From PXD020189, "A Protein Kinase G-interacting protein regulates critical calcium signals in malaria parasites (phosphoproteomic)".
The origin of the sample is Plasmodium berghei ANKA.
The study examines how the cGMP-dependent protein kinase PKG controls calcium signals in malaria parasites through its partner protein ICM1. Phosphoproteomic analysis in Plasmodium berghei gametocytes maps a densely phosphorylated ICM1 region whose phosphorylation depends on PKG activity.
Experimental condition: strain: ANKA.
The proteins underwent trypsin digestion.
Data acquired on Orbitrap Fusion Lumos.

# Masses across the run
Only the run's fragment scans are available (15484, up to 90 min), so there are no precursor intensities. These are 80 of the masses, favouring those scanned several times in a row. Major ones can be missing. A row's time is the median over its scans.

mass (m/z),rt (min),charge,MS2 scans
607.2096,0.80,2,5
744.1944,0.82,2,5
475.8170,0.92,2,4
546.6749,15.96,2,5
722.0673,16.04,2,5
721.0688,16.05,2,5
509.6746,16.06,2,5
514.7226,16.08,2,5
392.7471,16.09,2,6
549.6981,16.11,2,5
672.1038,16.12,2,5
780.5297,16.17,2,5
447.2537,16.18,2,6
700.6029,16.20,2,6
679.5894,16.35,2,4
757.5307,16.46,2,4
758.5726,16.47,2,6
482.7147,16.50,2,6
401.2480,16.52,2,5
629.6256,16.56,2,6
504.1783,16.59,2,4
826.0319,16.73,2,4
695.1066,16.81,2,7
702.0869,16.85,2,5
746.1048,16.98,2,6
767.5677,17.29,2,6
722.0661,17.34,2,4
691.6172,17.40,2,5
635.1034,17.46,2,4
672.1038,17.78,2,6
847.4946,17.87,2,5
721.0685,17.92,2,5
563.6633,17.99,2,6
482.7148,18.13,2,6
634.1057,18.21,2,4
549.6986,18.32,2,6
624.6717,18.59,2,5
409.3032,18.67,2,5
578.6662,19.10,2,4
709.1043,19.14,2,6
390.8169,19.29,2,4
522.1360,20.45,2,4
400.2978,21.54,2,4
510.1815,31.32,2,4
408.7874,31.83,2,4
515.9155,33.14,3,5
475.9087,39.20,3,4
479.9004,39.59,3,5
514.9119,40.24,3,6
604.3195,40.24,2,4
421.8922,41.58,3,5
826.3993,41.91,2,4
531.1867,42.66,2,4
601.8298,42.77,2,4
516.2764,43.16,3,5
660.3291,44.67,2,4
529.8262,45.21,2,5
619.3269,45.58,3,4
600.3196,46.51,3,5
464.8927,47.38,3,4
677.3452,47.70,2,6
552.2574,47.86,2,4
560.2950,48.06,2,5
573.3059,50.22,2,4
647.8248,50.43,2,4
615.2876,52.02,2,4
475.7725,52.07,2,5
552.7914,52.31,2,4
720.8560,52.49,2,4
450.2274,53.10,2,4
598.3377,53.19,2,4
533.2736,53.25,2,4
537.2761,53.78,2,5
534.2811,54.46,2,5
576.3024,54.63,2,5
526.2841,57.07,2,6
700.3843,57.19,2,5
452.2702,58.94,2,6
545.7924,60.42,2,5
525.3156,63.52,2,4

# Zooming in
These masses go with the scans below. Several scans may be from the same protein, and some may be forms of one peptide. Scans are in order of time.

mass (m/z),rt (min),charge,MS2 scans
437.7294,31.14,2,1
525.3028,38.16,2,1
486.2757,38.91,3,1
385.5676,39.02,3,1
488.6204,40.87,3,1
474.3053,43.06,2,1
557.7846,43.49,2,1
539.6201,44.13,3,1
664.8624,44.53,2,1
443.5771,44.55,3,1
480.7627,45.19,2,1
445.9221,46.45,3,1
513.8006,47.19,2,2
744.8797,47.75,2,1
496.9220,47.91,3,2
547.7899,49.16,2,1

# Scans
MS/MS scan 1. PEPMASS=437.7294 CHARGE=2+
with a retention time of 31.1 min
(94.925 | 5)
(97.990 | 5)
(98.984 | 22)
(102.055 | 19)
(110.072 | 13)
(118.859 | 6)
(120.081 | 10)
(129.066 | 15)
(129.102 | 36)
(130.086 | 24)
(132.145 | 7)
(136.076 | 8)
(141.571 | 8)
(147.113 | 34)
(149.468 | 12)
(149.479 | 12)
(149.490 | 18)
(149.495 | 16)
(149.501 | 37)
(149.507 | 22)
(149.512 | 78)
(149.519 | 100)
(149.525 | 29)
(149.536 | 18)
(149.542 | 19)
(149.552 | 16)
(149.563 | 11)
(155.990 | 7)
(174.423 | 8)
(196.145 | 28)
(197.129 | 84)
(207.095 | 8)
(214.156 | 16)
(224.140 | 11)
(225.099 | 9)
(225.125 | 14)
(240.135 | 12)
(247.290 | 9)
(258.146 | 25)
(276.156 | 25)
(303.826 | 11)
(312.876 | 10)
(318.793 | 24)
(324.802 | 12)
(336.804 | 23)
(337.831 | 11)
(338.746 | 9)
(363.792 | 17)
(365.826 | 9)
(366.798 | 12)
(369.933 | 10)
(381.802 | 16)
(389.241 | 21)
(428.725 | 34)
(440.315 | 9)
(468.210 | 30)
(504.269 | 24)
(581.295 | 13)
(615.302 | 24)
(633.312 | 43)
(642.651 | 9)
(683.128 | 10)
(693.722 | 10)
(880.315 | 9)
Proposed peptides:
- QIEDIEK (confidence 99%)
Ion assignments: 102.055 = imm(E), 129.102 = y1-H2O, 130.086 = y1-NH3, 147.113 = y1, 214.156 = a2, 224.140 = b2-H2O, 225.125 = b2-NH3, 258.146 = y2-H2O, 276.156 = y2, 389.241 = y3, 428.725 = p-H2O++, 468.210 = b4-H2O, 504.269 = y4, 581.295 = b5-H2O, 615.302 = y5-H2O, 633.312 = y5

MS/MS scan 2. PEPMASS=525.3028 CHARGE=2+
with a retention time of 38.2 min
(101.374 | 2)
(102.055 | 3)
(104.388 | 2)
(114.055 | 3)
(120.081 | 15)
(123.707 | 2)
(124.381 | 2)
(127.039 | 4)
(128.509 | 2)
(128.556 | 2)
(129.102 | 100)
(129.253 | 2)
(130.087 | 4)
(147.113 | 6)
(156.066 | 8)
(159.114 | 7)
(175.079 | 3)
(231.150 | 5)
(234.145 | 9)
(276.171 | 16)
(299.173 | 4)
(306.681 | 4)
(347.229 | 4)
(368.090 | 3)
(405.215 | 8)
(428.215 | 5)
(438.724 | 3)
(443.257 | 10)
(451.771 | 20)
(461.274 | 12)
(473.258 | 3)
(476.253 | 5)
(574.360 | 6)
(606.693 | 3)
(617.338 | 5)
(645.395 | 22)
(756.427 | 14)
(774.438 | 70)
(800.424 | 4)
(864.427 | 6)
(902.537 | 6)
Proposed peptides:
- FKEAINLSK (confidence 99%)
Ion assignments: 102.055 = imm(E), 120.081 = imm(F), 129.102 = y1-H2O, 130.087 = y1-NH3, 147.113 = y1, 234.145 = y2, 276.171 = b2, 299.173 = internal-AIN, 347.229 = y3, 405.215 = b3, 428.215 = internal-EAIN, 451.771 = y8++, 461.274 = y4, 476.253 = b4, 574.360 = y5, 645.395 = y6, 756.427 = y7-H2O, 774.438 = y7, 902.537 = y8

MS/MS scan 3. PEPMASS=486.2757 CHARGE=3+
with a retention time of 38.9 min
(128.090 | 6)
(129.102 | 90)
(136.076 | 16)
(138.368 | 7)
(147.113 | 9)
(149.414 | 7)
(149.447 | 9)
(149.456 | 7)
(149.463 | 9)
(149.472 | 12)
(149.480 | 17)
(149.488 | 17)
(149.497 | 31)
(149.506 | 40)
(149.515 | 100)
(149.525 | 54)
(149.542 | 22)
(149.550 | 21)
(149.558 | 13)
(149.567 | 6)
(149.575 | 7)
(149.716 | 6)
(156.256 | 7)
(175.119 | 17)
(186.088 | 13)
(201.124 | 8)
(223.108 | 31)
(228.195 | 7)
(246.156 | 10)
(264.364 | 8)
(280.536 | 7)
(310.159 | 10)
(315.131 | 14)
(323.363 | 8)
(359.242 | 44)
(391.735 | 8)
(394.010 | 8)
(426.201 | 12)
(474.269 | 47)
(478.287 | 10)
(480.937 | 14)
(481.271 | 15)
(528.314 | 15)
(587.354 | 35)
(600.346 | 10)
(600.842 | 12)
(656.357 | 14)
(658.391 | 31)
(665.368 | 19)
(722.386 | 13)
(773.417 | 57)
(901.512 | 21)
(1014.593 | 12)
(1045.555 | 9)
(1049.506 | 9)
Proposed peptides:
- KEGQIKDAIDIAR (confidence 99%)
Ion assignments: 149.575 = b3-NH3++, 175.119 = y1, 246.156 = y2, 315.131 = internal-EGQ, 359.242 = y3, 426.201 = b4-NH3, 474.269 = y4, 587.354 = y5, 600.346 = y11++, 600.842 = y11++ isotope, 656.357 = y12-NH3++, 658.391 = y6, 773.417 = y7, 901.512 = y8, 1014.593 = y9

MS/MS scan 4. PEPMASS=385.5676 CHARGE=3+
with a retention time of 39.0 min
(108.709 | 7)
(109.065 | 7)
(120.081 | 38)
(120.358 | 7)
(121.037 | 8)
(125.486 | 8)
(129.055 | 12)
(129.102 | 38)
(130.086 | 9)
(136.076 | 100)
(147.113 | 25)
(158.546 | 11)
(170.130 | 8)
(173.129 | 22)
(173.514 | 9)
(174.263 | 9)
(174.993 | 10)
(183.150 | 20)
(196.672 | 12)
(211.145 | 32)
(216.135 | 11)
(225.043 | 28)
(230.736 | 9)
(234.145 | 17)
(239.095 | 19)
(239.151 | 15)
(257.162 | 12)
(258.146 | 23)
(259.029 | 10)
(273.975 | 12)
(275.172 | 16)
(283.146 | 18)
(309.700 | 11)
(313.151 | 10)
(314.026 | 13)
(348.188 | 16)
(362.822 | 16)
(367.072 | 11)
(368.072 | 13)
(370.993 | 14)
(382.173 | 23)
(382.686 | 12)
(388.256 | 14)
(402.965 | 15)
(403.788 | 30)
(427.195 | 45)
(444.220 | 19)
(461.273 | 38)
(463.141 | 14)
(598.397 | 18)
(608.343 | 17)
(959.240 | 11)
Proposed peptides:
- KSNNLPLIQK (confidence 99%)
Ion assignments: 129.102 = y1-H2O, 130.086 = y1-NH3, 147.113 = y1, 216.135 = b2, 257.162 = y2-H2O, 258.146 = y2-NH3, 275.172 = y2, 313.151 = b3-NH3, 388.256 = y3, 427.195 = b4-NH3, 444.220 = b4, 598.397 = y5

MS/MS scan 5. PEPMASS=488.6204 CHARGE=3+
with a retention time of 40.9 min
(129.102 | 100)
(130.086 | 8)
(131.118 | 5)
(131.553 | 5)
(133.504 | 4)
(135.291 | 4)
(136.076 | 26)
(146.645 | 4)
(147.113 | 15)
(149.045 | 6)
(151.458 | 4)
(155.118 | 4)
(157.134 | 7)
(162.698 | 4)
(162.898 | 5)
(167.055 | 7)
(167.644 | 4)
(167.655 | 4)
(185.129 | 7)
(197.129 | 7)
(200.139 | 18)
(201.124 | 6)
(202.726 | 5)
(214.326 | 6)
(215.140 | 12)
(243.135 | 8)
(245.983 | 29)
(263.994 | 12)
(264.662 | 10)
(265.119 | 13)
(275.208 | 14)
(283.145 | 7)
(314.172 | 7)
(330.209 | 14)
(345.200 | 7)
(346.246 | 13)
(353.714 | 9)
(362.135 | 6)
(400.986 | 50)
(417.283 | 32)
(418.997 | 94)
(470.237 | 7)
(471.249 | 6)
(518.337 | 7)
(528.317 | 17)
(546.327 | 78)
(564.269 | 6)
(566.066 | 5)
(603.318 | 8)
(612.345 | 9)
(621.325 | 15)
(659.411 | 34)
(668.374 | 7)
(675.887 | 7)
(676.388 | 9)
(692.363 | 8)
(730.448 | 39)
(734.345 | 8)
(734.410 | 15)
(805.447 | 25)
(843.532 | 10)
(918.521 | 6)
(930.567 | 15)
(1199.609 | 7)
Proposed peptides:
- LKEYSLAIEAAKK (confidence 98%)
Ion assignments: 129.102 = y1-H2O, 130.086 = y1-NH3, 136.076 = imm(Y), 147.113 = y1, 157.134 = internal-LA-CO, 185.129 = internal-LA, 200.139 = internal-AK, 201.124 = internal-SL, 215.140 = internal-IE-CO, 243.135 = internal-IE, 264.662 = y5-H2O++, 275.208 = y2, 314.172 = internal-AIE, 330.209 = y6++, 346.246 = y3, 417.283 = y4, 528.317 = y5-H2O, 546.327 = y5, 603.318 = b5-H2O, 621.325 = b5, 659.411 = y6, 675.887 = y12++, 676.388 = y12++ isotope, 730.448 = y7, 734.410 = b6, 805.447 = b7, 843.532 = y8, 930.567 = y9

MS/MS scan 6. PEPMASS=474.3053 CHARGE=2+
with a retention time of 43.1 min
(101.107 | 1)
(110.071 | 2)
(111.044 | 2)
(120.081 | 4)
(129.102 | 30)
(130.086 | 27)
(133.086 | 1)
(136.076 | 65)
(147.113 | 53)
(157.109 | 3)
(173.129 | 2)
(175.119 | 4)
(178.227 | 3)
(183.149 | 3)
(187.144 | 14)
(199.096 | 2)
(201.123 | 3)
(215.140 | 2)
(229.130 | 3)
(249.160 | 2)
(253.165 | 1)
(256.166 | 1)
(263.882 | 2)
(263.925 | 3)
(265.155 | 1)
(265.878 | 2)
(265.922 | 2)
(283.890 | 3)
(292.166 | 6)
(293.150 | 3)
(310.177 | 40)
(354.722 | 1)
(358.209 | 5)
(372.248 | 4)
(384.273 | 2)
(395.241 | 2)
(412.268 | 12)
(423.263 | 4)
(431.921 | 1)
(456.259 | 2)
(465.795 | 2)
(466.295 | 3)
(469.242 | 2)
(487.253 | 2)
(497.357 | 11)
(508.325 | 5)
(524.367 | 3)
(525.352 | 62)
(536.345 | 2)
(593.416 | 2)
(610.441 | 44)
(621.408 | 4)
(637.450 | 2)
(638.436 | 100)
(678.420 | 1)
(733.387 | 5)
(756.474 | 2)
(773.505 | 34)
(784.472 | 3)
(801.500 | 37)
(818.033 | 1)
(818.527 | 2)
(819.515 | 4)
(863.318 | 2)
Proposed peptides:
- RIAALLYK (confidence 99%)
Ion assignments: 101.107 = imm(K), 129.102 = y1-H2O, 130.086 = y1-NH3, 136.076 = imm(Y), 147.113 = y1, 253.165 = b2-NH3, 256.166 = internal-IAA, 292.166 = y2-H2O, 293.150 = y2-NH3, 310.177 = y2, 384.273 = a4, 395.241 = b4-NH3, 412.268 = b4, 423.263 = y3, 465.795 = p-NH3++, 497.357 = a5, 508.325 = b5-NH3, 525.352 = b5, 536.345 = y4, 610.441 = a6, 621.408 = b6-NH3, 638.436 = b6, 678.420 = y6, 773.505 = a7, 784.472 = b7-NH3, 801.500 = b7

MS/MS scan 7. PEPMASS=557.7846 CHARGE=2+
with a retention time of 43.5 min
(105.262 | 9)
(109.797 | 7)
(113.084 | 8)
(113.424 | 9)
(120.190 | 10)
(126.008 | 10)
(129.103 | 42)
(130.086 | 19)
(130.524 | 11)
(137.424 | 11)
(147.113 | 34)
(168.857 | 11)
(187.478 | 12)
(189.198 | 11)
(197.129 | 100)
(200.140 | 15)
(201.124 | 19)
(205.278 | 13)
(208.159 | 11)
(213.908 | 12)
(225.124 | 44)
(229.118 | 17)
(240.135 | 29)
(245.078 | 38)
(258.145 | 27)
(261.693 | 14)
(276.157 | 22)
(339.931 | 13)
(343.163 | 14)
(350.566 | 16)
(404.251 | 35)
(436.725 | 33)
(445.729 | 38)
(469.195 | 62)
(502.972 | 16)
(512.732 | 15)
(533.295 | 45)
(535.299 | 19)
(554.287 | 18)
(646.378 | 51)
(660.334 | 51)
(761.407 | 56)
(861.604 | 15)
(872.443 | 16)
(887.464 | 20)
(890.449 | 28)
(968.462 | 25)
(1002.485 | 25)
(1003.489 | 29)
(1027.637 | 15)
Proposed peptides:
- (pyro)-QIEDIEKEK (confidence 99%)
Ion assignments: 129.103 = y1-H2O, 130.086 = y1-NH3, 147.113 = y1, 197.129 = a2, 201.124 = internal-DI-CO, 225.124 = b2, 229.118 = internal-DI, 245.078 = internal-ED, 258.145 = y2-H2O, 276.157 = y2, 404.251 = y3, 436.725 = y7-H2O++, 445.729 = y7++, 469.195 = b4, 533.295 = y4, 646.378 = y5, 761.407 = y6, 872.443 = y7-H2O, 890.449 = y7, 968.462 = b8

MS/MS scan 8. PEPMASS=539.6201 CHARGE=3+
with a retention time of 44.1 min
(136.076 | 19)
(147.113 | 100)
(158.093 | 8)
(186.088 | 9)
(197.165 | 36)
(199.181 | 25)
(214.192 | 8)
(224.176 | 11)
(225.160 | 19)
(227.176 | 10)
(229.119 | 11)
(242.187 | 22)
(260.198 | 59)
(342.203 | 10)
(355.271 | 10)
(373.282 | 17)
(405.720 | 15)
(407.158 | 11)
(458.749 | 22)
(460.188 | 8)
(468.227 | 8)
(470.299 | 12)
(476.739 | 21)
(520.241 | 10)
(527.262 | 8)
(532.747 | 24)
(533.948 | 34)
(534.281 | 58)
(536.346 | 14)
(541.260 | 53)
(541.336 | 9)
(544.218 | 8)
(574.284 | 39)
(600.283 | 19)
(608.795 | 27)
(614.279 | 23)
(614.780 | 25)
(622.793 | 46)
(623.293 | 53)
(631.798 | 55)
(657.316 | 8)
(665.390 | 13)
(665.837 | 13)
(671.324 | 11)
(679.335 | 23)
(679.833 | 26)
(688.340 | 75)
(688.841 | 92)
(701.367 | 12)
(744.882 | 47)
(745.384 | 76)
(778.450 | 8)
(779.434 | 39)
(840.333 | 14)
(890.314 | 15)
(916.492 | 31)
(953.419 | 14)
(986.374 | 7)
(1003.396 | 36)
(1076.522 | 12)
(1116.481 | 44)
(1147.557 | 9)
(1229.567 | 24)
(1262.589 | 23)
Proposed peptides:
- KLIDAC(cam)HNEYLLK (confidence 99%)
Ion assignments: 136.076 = imm(Y), 147.113 = y1, 199.181 = internal-LI-CO, 214.192 = a2, 224.176 = b2-H2O, 225.160 = b2-NH3, 227.176 = internal-LI, 229.119 = internal-ID, 242.187 = b2, 260.198 = y2, 342.203 = internal-LID, 355.271 = b3, 373.282 = y3, 407.158 = internal-NEY, 458.749 = y7++, 460.188 = internal-IDAC(cam), 468.227 = b8-NH3++, 470.299 = b4, 476.739 = b8++, 520.241 = internal-NEYL, 532.747 = b9-NH3++, 533.948 = p-NH3+++, 534.281 = p-NH3+++ isotope, 536.346 = y4, 541.260 = b9++, 541.336 = b5, 544.218 = internal-HNEY, 574.284 = y9++, 614.279 = b10-NH3++, 614.780 = b10-NH3++ isotope, 622.793 = b10++, 623.293 = b10++ isotope, 631.798 = y10++, 665.390 = y5, 679.335 = b11++, 679.833 = b11++ isotope, 688.340 = y11++, 688.841 = y11++ isotope, 701.367 = b6, 744.882 = y12++, 745.384 = y12++ isotope, 779.434 = y6, 916.492 = y7, 1076.522 = y8, 1147.557 = y9, 1262.589 = y10

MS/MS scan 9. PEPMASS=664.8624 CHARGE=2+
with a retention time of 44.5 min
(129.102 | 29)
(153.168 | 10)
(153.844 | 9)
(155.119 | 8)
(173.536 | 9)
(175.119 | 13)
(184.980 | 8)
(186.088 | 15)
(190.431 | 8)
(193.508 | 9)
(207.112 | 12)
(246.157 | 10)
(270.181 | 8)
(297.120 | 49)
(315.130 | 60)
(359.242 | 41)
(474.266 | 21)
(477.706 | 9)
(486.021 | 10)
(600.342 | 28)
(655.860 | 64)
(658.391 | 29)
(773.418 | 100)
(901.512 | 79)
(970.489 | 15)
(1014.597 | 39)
Against scan 3, this peptide measures about 128.10 Da lighter. The peaks in common include scan 3's y2, y3, y4, y6, y7, y8, y9 and y11++.
Proposed peptides:
- EGQIKDAIDIAR (confidence 99%)
Ion assignments: 175.119 = y1, 186.088 = internal-GQ, 246.157 = y2, 297.120 = b3-H2O, 315.130 = b3, 359.242 = y3, 474.266 = y4, 600.342 = y11++, 655.860 = p-H2O++, 658.391 = y6, 773.418 = y7, 901.512 = y8, 970.489 = b9, 1014.597 = y9

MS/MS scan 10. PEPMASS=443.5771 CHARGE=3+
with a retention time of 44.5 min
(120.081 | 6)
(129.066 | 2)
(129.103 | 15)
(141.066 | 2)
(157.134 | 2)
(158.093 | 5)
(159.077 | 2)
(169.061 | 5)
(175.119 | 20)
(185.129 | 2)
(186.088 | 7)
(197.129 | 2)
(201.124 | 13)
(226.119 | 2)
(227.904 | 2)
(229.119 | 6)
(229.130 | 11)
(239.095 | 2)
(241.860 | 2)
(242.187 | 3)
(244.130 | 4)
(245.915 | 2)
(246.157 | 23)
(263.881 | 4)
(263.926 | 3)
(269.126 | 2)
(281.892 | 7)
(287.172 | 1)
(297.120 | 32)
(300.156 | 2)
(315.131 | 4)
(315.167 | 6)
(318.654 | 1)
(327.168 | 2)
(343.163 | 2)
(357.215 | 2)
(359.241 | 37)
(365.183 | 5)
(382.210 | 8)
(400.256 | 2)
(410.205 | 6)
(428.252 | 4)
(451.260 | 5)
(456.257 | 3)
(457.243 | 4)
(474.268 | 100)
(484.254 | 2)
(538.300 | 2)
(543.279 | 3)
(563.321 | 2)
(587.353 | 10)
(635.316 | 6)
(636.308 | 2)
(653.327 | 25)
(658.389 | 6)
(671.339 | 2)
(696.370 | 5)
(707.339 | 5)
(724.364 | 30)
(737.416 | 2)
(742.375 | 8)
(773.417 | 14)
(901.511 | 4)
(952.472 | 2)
The same neutral mass as scan 9, in a different charge state and at about the same time. The peaks in common include scan 9's b3, y1, y2, y3, y4, y6, y7 and y8.
Proposed peptides:
- EGQIKDAIDIAR (confidence 99%)
Ion assignments: 157.134 = internal-AI-CO, 158.093 = y1-NH3, 159.077 = a2, 169.061 = b2-H2O, 175.119 = y1, 185.129 = internal-AI, 186.088 = internal-GQ, 201.124 = internal-ID-CO, 229.119 = internal-ID, 229.130 = y2-NH3, 242.187 = internal-IK, 244.130 = internal-KD, 246.157 = y2, 297.120 = b3-H2O, 300.156 = internal-DAI, 315.131 = b3, 315.167 = internal-KDA, 327.168 = b6-H2O++, 357.215 = internal-IKD, 359.241 = y3, 410.205 = b4-H2O, 428.252 = internal-IKDA, 451.260 = y8++, 456.257 = y4-H2O, 457.243 = y4-NH3, 474.268 = y4, 538.300 = b5-H2O, 563.321 = y10-NH3++, 587.353 = y5, 653.327 = b6-H2O, 658.389 = y6, 671.339 = b6, 724.364 = b7-H2O, 742.375 = b7, 773.417 = y7, 901.511 = y8, 952.472 = b9-H2O

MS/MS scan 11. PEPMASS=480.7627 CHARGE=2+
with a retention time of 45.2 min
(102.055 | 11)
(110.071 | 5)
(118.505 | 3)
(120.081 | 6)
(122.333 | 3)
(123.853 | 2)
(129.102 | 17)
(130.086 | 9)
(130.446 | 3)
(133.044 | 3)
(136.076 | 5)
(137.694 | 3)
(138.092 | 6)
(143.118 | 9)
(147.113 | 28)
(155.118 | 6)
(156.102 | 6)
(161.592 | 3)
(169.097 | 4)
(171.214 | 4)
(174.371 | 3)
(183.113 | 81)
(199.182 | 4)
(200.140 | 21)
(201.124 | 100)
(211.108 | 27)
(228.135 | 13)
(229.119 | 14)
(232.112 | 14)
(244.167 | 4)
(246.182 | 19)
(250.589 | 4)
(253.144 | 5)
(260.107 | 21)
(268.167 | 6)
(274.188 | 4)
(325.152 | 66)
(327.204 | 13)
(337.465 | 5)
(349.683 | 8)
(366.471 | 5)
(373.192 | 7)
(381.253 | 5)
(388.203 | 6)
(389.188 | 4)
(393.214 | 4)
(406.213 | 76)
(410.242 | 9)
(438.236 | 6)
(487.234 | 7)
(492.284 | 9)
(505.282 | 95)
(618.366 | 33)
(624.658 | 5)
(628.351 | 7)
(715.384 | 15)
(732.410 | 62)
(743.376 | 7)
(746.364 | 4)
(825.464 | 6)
Proposed peptides:
- EVNLVC(cam)VK (confidence 99%)
Ion assignments: 102.055 = a1, 129.102 = y1-H2O, 130.086 = y1-NH3, 133.044 = imm(C(cam)), 147.113 = y1, 200.140 = internal-NL-CO, 201.124 = a2, 211.108 = b2-H2O, 228.135 = internal-NL, 229.119 = b2, 232.112 = internal-VC(cam)-CO, 246.182 = y2, 253.144 = y4++, 260.107 = internal-VC(cam), 325.152 = b3-H2O, 327.204 = internal-VNL, 373.192 = internal-LVC(cam), 388.203 = y3-H2O, 389.188 = y3-NH3, 406.213 = y3, 438.236 = b4-H2O, 487.234 = internal-NLVC(cam), 505.282 = y4, 618.366 = y5, 715.384 = y6-NH3, 732.410 = y6

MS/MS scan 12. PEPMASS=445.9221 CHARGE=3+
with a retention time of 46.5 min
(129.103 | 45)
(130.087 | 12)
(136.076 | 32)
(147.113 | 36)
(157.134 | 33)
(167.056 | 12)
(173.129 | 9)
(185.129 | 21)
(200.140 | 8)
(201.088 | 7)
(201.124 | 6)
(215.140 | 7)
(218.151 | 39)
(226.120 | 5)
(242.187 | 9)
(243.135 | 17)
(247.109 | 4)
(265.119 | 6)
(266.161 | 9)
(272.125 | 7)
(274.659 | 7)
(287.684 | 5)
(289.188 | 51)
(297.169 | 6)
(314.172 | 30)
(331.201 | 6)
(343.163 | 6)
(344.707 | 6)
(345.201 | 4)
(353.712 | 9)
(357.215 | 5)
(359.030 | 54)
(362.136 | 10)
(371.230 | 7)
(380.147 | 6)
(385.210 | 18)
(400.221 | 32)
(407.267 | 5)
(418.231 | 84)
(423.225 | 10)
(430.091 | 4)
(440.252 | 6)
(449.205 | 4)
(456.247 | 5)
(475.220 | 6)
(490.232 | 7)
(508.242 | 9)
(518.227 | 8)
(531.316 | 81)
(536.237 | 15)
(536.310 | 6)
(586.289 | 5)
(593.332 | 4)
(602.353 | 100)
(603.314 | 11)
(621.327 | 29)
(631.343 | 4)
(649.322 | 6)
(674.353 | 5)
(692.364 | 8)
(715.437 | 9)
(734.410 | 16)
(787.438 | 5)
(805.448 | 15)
Against scan 5, this peptide measures about 128.09 Da lighter. The peaks in common include scan 5's b5, b6, b7 and y1. Shifted by that mass, divided by the ion's charge: scan 5's y3 to 218.151 (y2 here), y4 to 289.188 (y3 here), y5 to 418.231 (y4 here), y6 to 531.316 (y5 here), y6++ to 266.161 (y5++ here).
Proposed peptides:
- LKEYSLAIEAAK (confidence 99%)
Ion assignments: 129.103 = y1-H2O, 130.087 = y1-NH3, 136.076 = imm(Y), 147.113 = y1, 157.134 = internal-LA-CO, 185.129 = internal-LA, 200.140 = y2-H2O, 201.088 = internal-EA, 201.124 = y2-NH3, 215.140 = internal-IE-CO, 218.151 = y2, 242.187 = b2, 243.135 = internal-IE, 266.161 = y5++, 272.125 = internal-EAA, 289.188 = y3, 314.172 = internal-AIE, 362.136 = internal-EYS-H2O, 371.230 = b3, 380.147 = internal-EYS, 385.210 = internal-AIEA, 400.221 = y4-H2O, 418.231 = y4, 440.252 = p-NH3+++, 508.242 = internal-KEYS, 531.316 = y5, 593.332 = a5, 602.353 = y6, 603.314 = b5-H2O, 621.327 = b5, 715.437 = y7, 734.410 = b6, 787.438 = b7-H2O, 805.448 = b7

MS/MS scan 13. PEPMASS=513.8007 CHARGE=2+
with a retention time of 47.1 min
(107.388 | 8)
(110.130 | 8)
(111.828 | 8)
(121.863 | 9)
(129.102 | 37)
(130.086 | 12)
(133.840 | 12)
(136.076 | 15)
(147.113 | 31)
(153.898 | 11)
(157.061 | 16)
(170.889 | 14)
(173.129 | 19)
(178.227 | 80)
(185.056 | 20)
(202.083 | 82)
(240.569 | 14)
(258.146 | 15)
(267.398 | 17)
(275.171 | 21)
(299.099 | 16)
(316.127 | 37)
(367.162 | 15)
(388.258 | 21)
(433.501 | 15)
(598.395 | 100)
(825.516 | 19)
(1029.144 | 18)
Against scan 4, this peptide measures about 128.09 Da lighter. Recurring here: scan 4's y1, y2, y3 and y5. Moved by the same mass: scan 4's b4 to 316.127 (b3 here).
Proposed peptides:
- SNNLPLIQK (confidence 99%)
Ion assignments: 129.102 = y1-H2O, 130.086 = y1-NH3, 147.113 = y1, 185.056 = b2-NH3, 202.083 = b2, 258.146 = y2-NH3, 275.171 = y2, 299.099 = b3-NH3, 316.127 = b3, 388.258 = y3, 598.395 = y5, 825.516 = y7

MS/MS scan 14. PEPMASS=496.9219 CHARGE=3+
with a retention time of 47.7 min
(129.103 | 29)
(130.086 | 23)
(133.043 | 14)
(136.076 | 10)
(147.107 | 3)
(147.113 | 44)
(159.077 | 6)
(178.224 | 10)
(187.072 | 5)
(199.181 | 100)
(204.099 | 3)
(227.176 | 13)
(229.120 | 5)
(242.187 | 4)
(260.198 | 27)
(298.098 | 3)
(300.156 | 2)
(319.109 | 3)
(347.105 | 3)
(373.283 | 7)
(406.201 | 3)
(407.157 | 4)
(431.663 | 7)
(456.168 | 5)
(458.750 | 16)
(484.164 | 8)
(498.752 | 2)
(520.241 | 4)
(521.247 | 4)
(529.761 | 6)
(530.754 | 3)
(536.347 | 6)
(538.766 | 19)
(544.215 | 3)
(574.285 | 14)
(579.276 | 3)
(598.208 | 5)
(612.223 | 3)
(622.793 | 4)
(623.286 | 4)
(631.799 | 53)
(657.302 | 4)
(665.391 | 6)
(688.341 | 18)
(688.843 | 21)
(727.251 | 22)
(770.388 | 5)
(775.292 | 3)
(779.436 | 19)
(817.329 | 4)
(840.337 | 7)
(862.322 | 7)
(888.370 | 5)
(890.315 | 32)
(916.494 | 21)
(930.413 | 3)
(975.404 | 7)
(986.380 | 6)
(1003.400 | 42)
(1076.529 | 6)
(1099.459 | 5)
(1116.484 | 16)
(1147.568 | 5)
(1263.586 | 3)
Against scan 8, the neutral mass is about 128.09 Da lighter. Shared peaks include that scan's y6, y7, y7++, y8, y9, y9++, y10++ and y11++. Shifted by that mass: scan 8's b3 to 227.176 (b2 here).
Proposed peptides:
- LIDAC(cam)HNEYLLK (confidence 99%)
Ion assignments: 129.103 = y1-H2O, 130.086 = y1-NH3, 133.043 = imm(C(cam)), 136.076 = imm(Y), 147.113 = y1, 159.077 = internal-DA-CO, 187.072 = internal-DA, 199.181 = a2, 227.176 = b2, 229.120 = internal-ID, 242.187 = y2-H2O, 260.198 = y2, 298.098 = internal-C(cam)H, 300.156 = internal-IDA, 347.105 = internal-DAC(cam), 373.283 = y3, 406.201 = internal-EYL, 407.157 = internal-NEY, 458.750 = y7++, 484.164 = internal-DAC(cam)H, 520.241 = internal-NEYL, 529.761 = y8-H2O++, 536.347 = y4, 538.766 = y8++, 544.215 = internal-HNEY, 574.285 = y9++, 622.793 = y10-H2O++, 623.286 = y10-NH3++, 631.799 = y10++, 665.391 = y5, 688.341 = y11++, 688.843 = y11++ isotope, 779.436 = y6, 916.494 = y7, 1076.529 = y8, 1099.459 = b9-NH3, 1116.484 = b9, 1147.568 = y9

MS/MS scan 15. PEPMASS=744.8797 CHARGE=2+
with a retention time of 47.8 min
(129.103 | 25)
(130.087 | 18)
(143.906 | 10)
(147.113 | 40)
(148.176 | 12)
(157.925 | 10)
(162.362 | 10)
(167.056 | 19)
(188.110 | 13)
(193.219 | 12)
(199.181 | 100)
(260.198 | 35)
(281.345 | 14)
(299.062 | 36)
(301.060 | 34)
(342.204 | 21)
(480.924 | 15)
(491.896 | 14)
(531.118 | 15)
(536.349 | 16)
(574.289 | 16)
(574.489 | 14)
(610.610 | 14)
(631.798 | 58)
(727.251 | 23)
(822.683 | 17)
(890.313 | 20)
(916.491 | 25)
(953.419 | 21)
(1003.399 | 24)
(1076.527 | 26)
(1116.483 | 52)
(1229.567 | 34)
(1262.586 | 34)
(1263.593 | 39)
The same neutral mass as scan 14, in a different charge state and at about the same time. Recurring here: that scan's b9, y1, y2, y4, y7, y8, y9++ and y10++.
Proposed peptides:
- LIDAC(cam)HNEYLLK (confidence 99%)
Ion assignments: 129.103 = y1-H2O, 130.087 = y1-NH3, 147.113 = y1, 199.181 = a2, 260.198 = y2, 342.204 = b3, 536.349 = y4, 574.289 = y9++, 631.798 = y10++, 916.491 = y7, 953.419 = b8, 1076.527 = y8, 1116.483 = b9, 1229.567 = b10, 1262.586 = y10, 1263.593 = y10 isotope

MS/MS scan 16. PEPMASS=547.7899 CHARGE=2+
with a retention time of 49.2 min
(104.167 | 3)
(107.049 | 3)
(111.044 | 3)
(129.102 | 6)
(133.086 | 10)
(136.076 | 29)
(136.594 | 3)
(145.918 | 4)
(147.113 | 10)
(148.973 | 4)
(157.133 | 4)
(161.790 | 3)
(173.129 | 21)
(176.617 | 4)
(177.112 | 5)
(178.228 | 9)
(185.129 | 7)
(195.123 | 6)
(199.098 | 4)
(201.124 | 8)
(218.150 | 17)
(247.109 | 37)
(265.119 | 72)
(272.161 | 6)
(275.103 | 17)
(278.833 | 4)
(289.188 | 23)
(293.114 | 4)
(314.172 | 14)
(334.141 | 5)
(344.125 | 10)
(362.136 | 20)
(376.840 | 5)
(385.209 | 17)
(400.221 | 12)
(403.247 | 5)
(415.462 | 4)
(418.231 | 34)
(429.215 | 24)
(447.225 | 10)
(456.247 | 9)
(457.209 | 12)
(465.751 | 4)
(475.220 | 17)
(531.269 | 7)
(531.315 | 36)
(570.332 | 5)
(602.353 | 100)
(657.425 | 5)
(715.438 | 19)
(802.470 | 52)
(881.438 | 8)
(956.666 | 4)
Against scan 12, this peptide measures about 241.18 Da lighter. Shared peaks include that scan's y1, y2, y3, y4, y5, y6 and y7.
Proposed peptides:
- EYSLAIEAAK (confidence 99%)
Ion assignments: 129.102 = y1-H2O, 136.076 = imm(Y), 147.113 = y1, 157.133 = internal-LA-CO, 185.129 = internal-LA, 201.124 = y2-NH3, 218.150 = y2, 265.119 = a2, 272.161 = y3-NH3, 275.103 = b2-H2O, 289.188 = y3, 293.114 = b2, 314.172 = internal-AIE, 362.136 = b3-H2O, 385.209 = internal-AIEA, 400.221 = y4-H2O, 418.231 = y4, 475.220 = b4-H2O, 531.315 = y5, 602.353 = y6, 715.438 = y7, 802.470 = y8

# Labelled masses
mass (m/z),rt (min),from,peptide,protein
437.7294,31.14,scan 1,QIEDIEK,Clathrin heavy chain (A0A509ARS1)
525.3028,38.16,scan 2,FKEAINLSK,Clathrin heavy chain (A0A509ARS1)
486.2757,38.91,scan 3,KEGQIKDAIDIAR,Clathrin heavy chain (A0A509ARS1)
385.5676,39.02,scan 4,KSNNLPLIQK,Clathrin heavy chain (A0A509ARS1)
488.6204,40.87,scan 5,LKEYSLAIEAAKK,Clathrin heavy chain (A0A509ARS1)
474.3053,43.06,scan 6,RIAALLYK,Clathrin heavy chain (A0A509ARS1)
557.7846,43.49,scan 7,(pyro)-QIEDIEKEK,Clathrin heavy chain (A0A509ARS1)
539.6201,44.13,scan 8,KLIDAC(cam)HNEYLLK,Clathrin heavy chain (A0A509ARS1)
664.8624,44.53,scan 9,EGQIKDAIDIAR,Clathrin heavy chain (A0A509ARS1)
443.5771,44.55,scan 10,EGQIKDAIDIAR,Clathrin heavy chain (A0A509ARS1)
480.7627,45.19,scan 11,EVNLVC(cam)VK,Clathrin heavy chain (A0A509ARS1)
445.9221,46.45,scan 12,LKEYSLAIEAAK,Clathrin heavy chain (A0A509ARS1)
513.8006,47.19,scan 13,SNNLPLIQK,Clathrin heavy chain (A0A509ARS1)
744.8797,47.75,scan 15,LIDAC(cam)HNEYLLK,Clathrin heavy chain (A0A509ARS1)
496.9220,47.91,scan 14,LIDAC(cam)HNEYLLK,Clathrin heavy chain (A0A509ARS1)
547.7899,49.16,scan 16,EYSLAIEAAK,Clathrin heavy chain (A0A509ARS1)

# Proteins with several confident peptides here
- Scans 1, 2, 3, 4, 5, 6, 7, 8, 9, 10, 11, 12, 13, 14, 15 and 16: 14 peptides of Clathrin heavy chain (PBANKA_1434700, A0A509ARS1). These scans cover residues 1541-1553, 1562-1569, 1654-1666, 1748-1757, 1816-1823, 1828-1849 and 1923-1931 of its 1986 residues.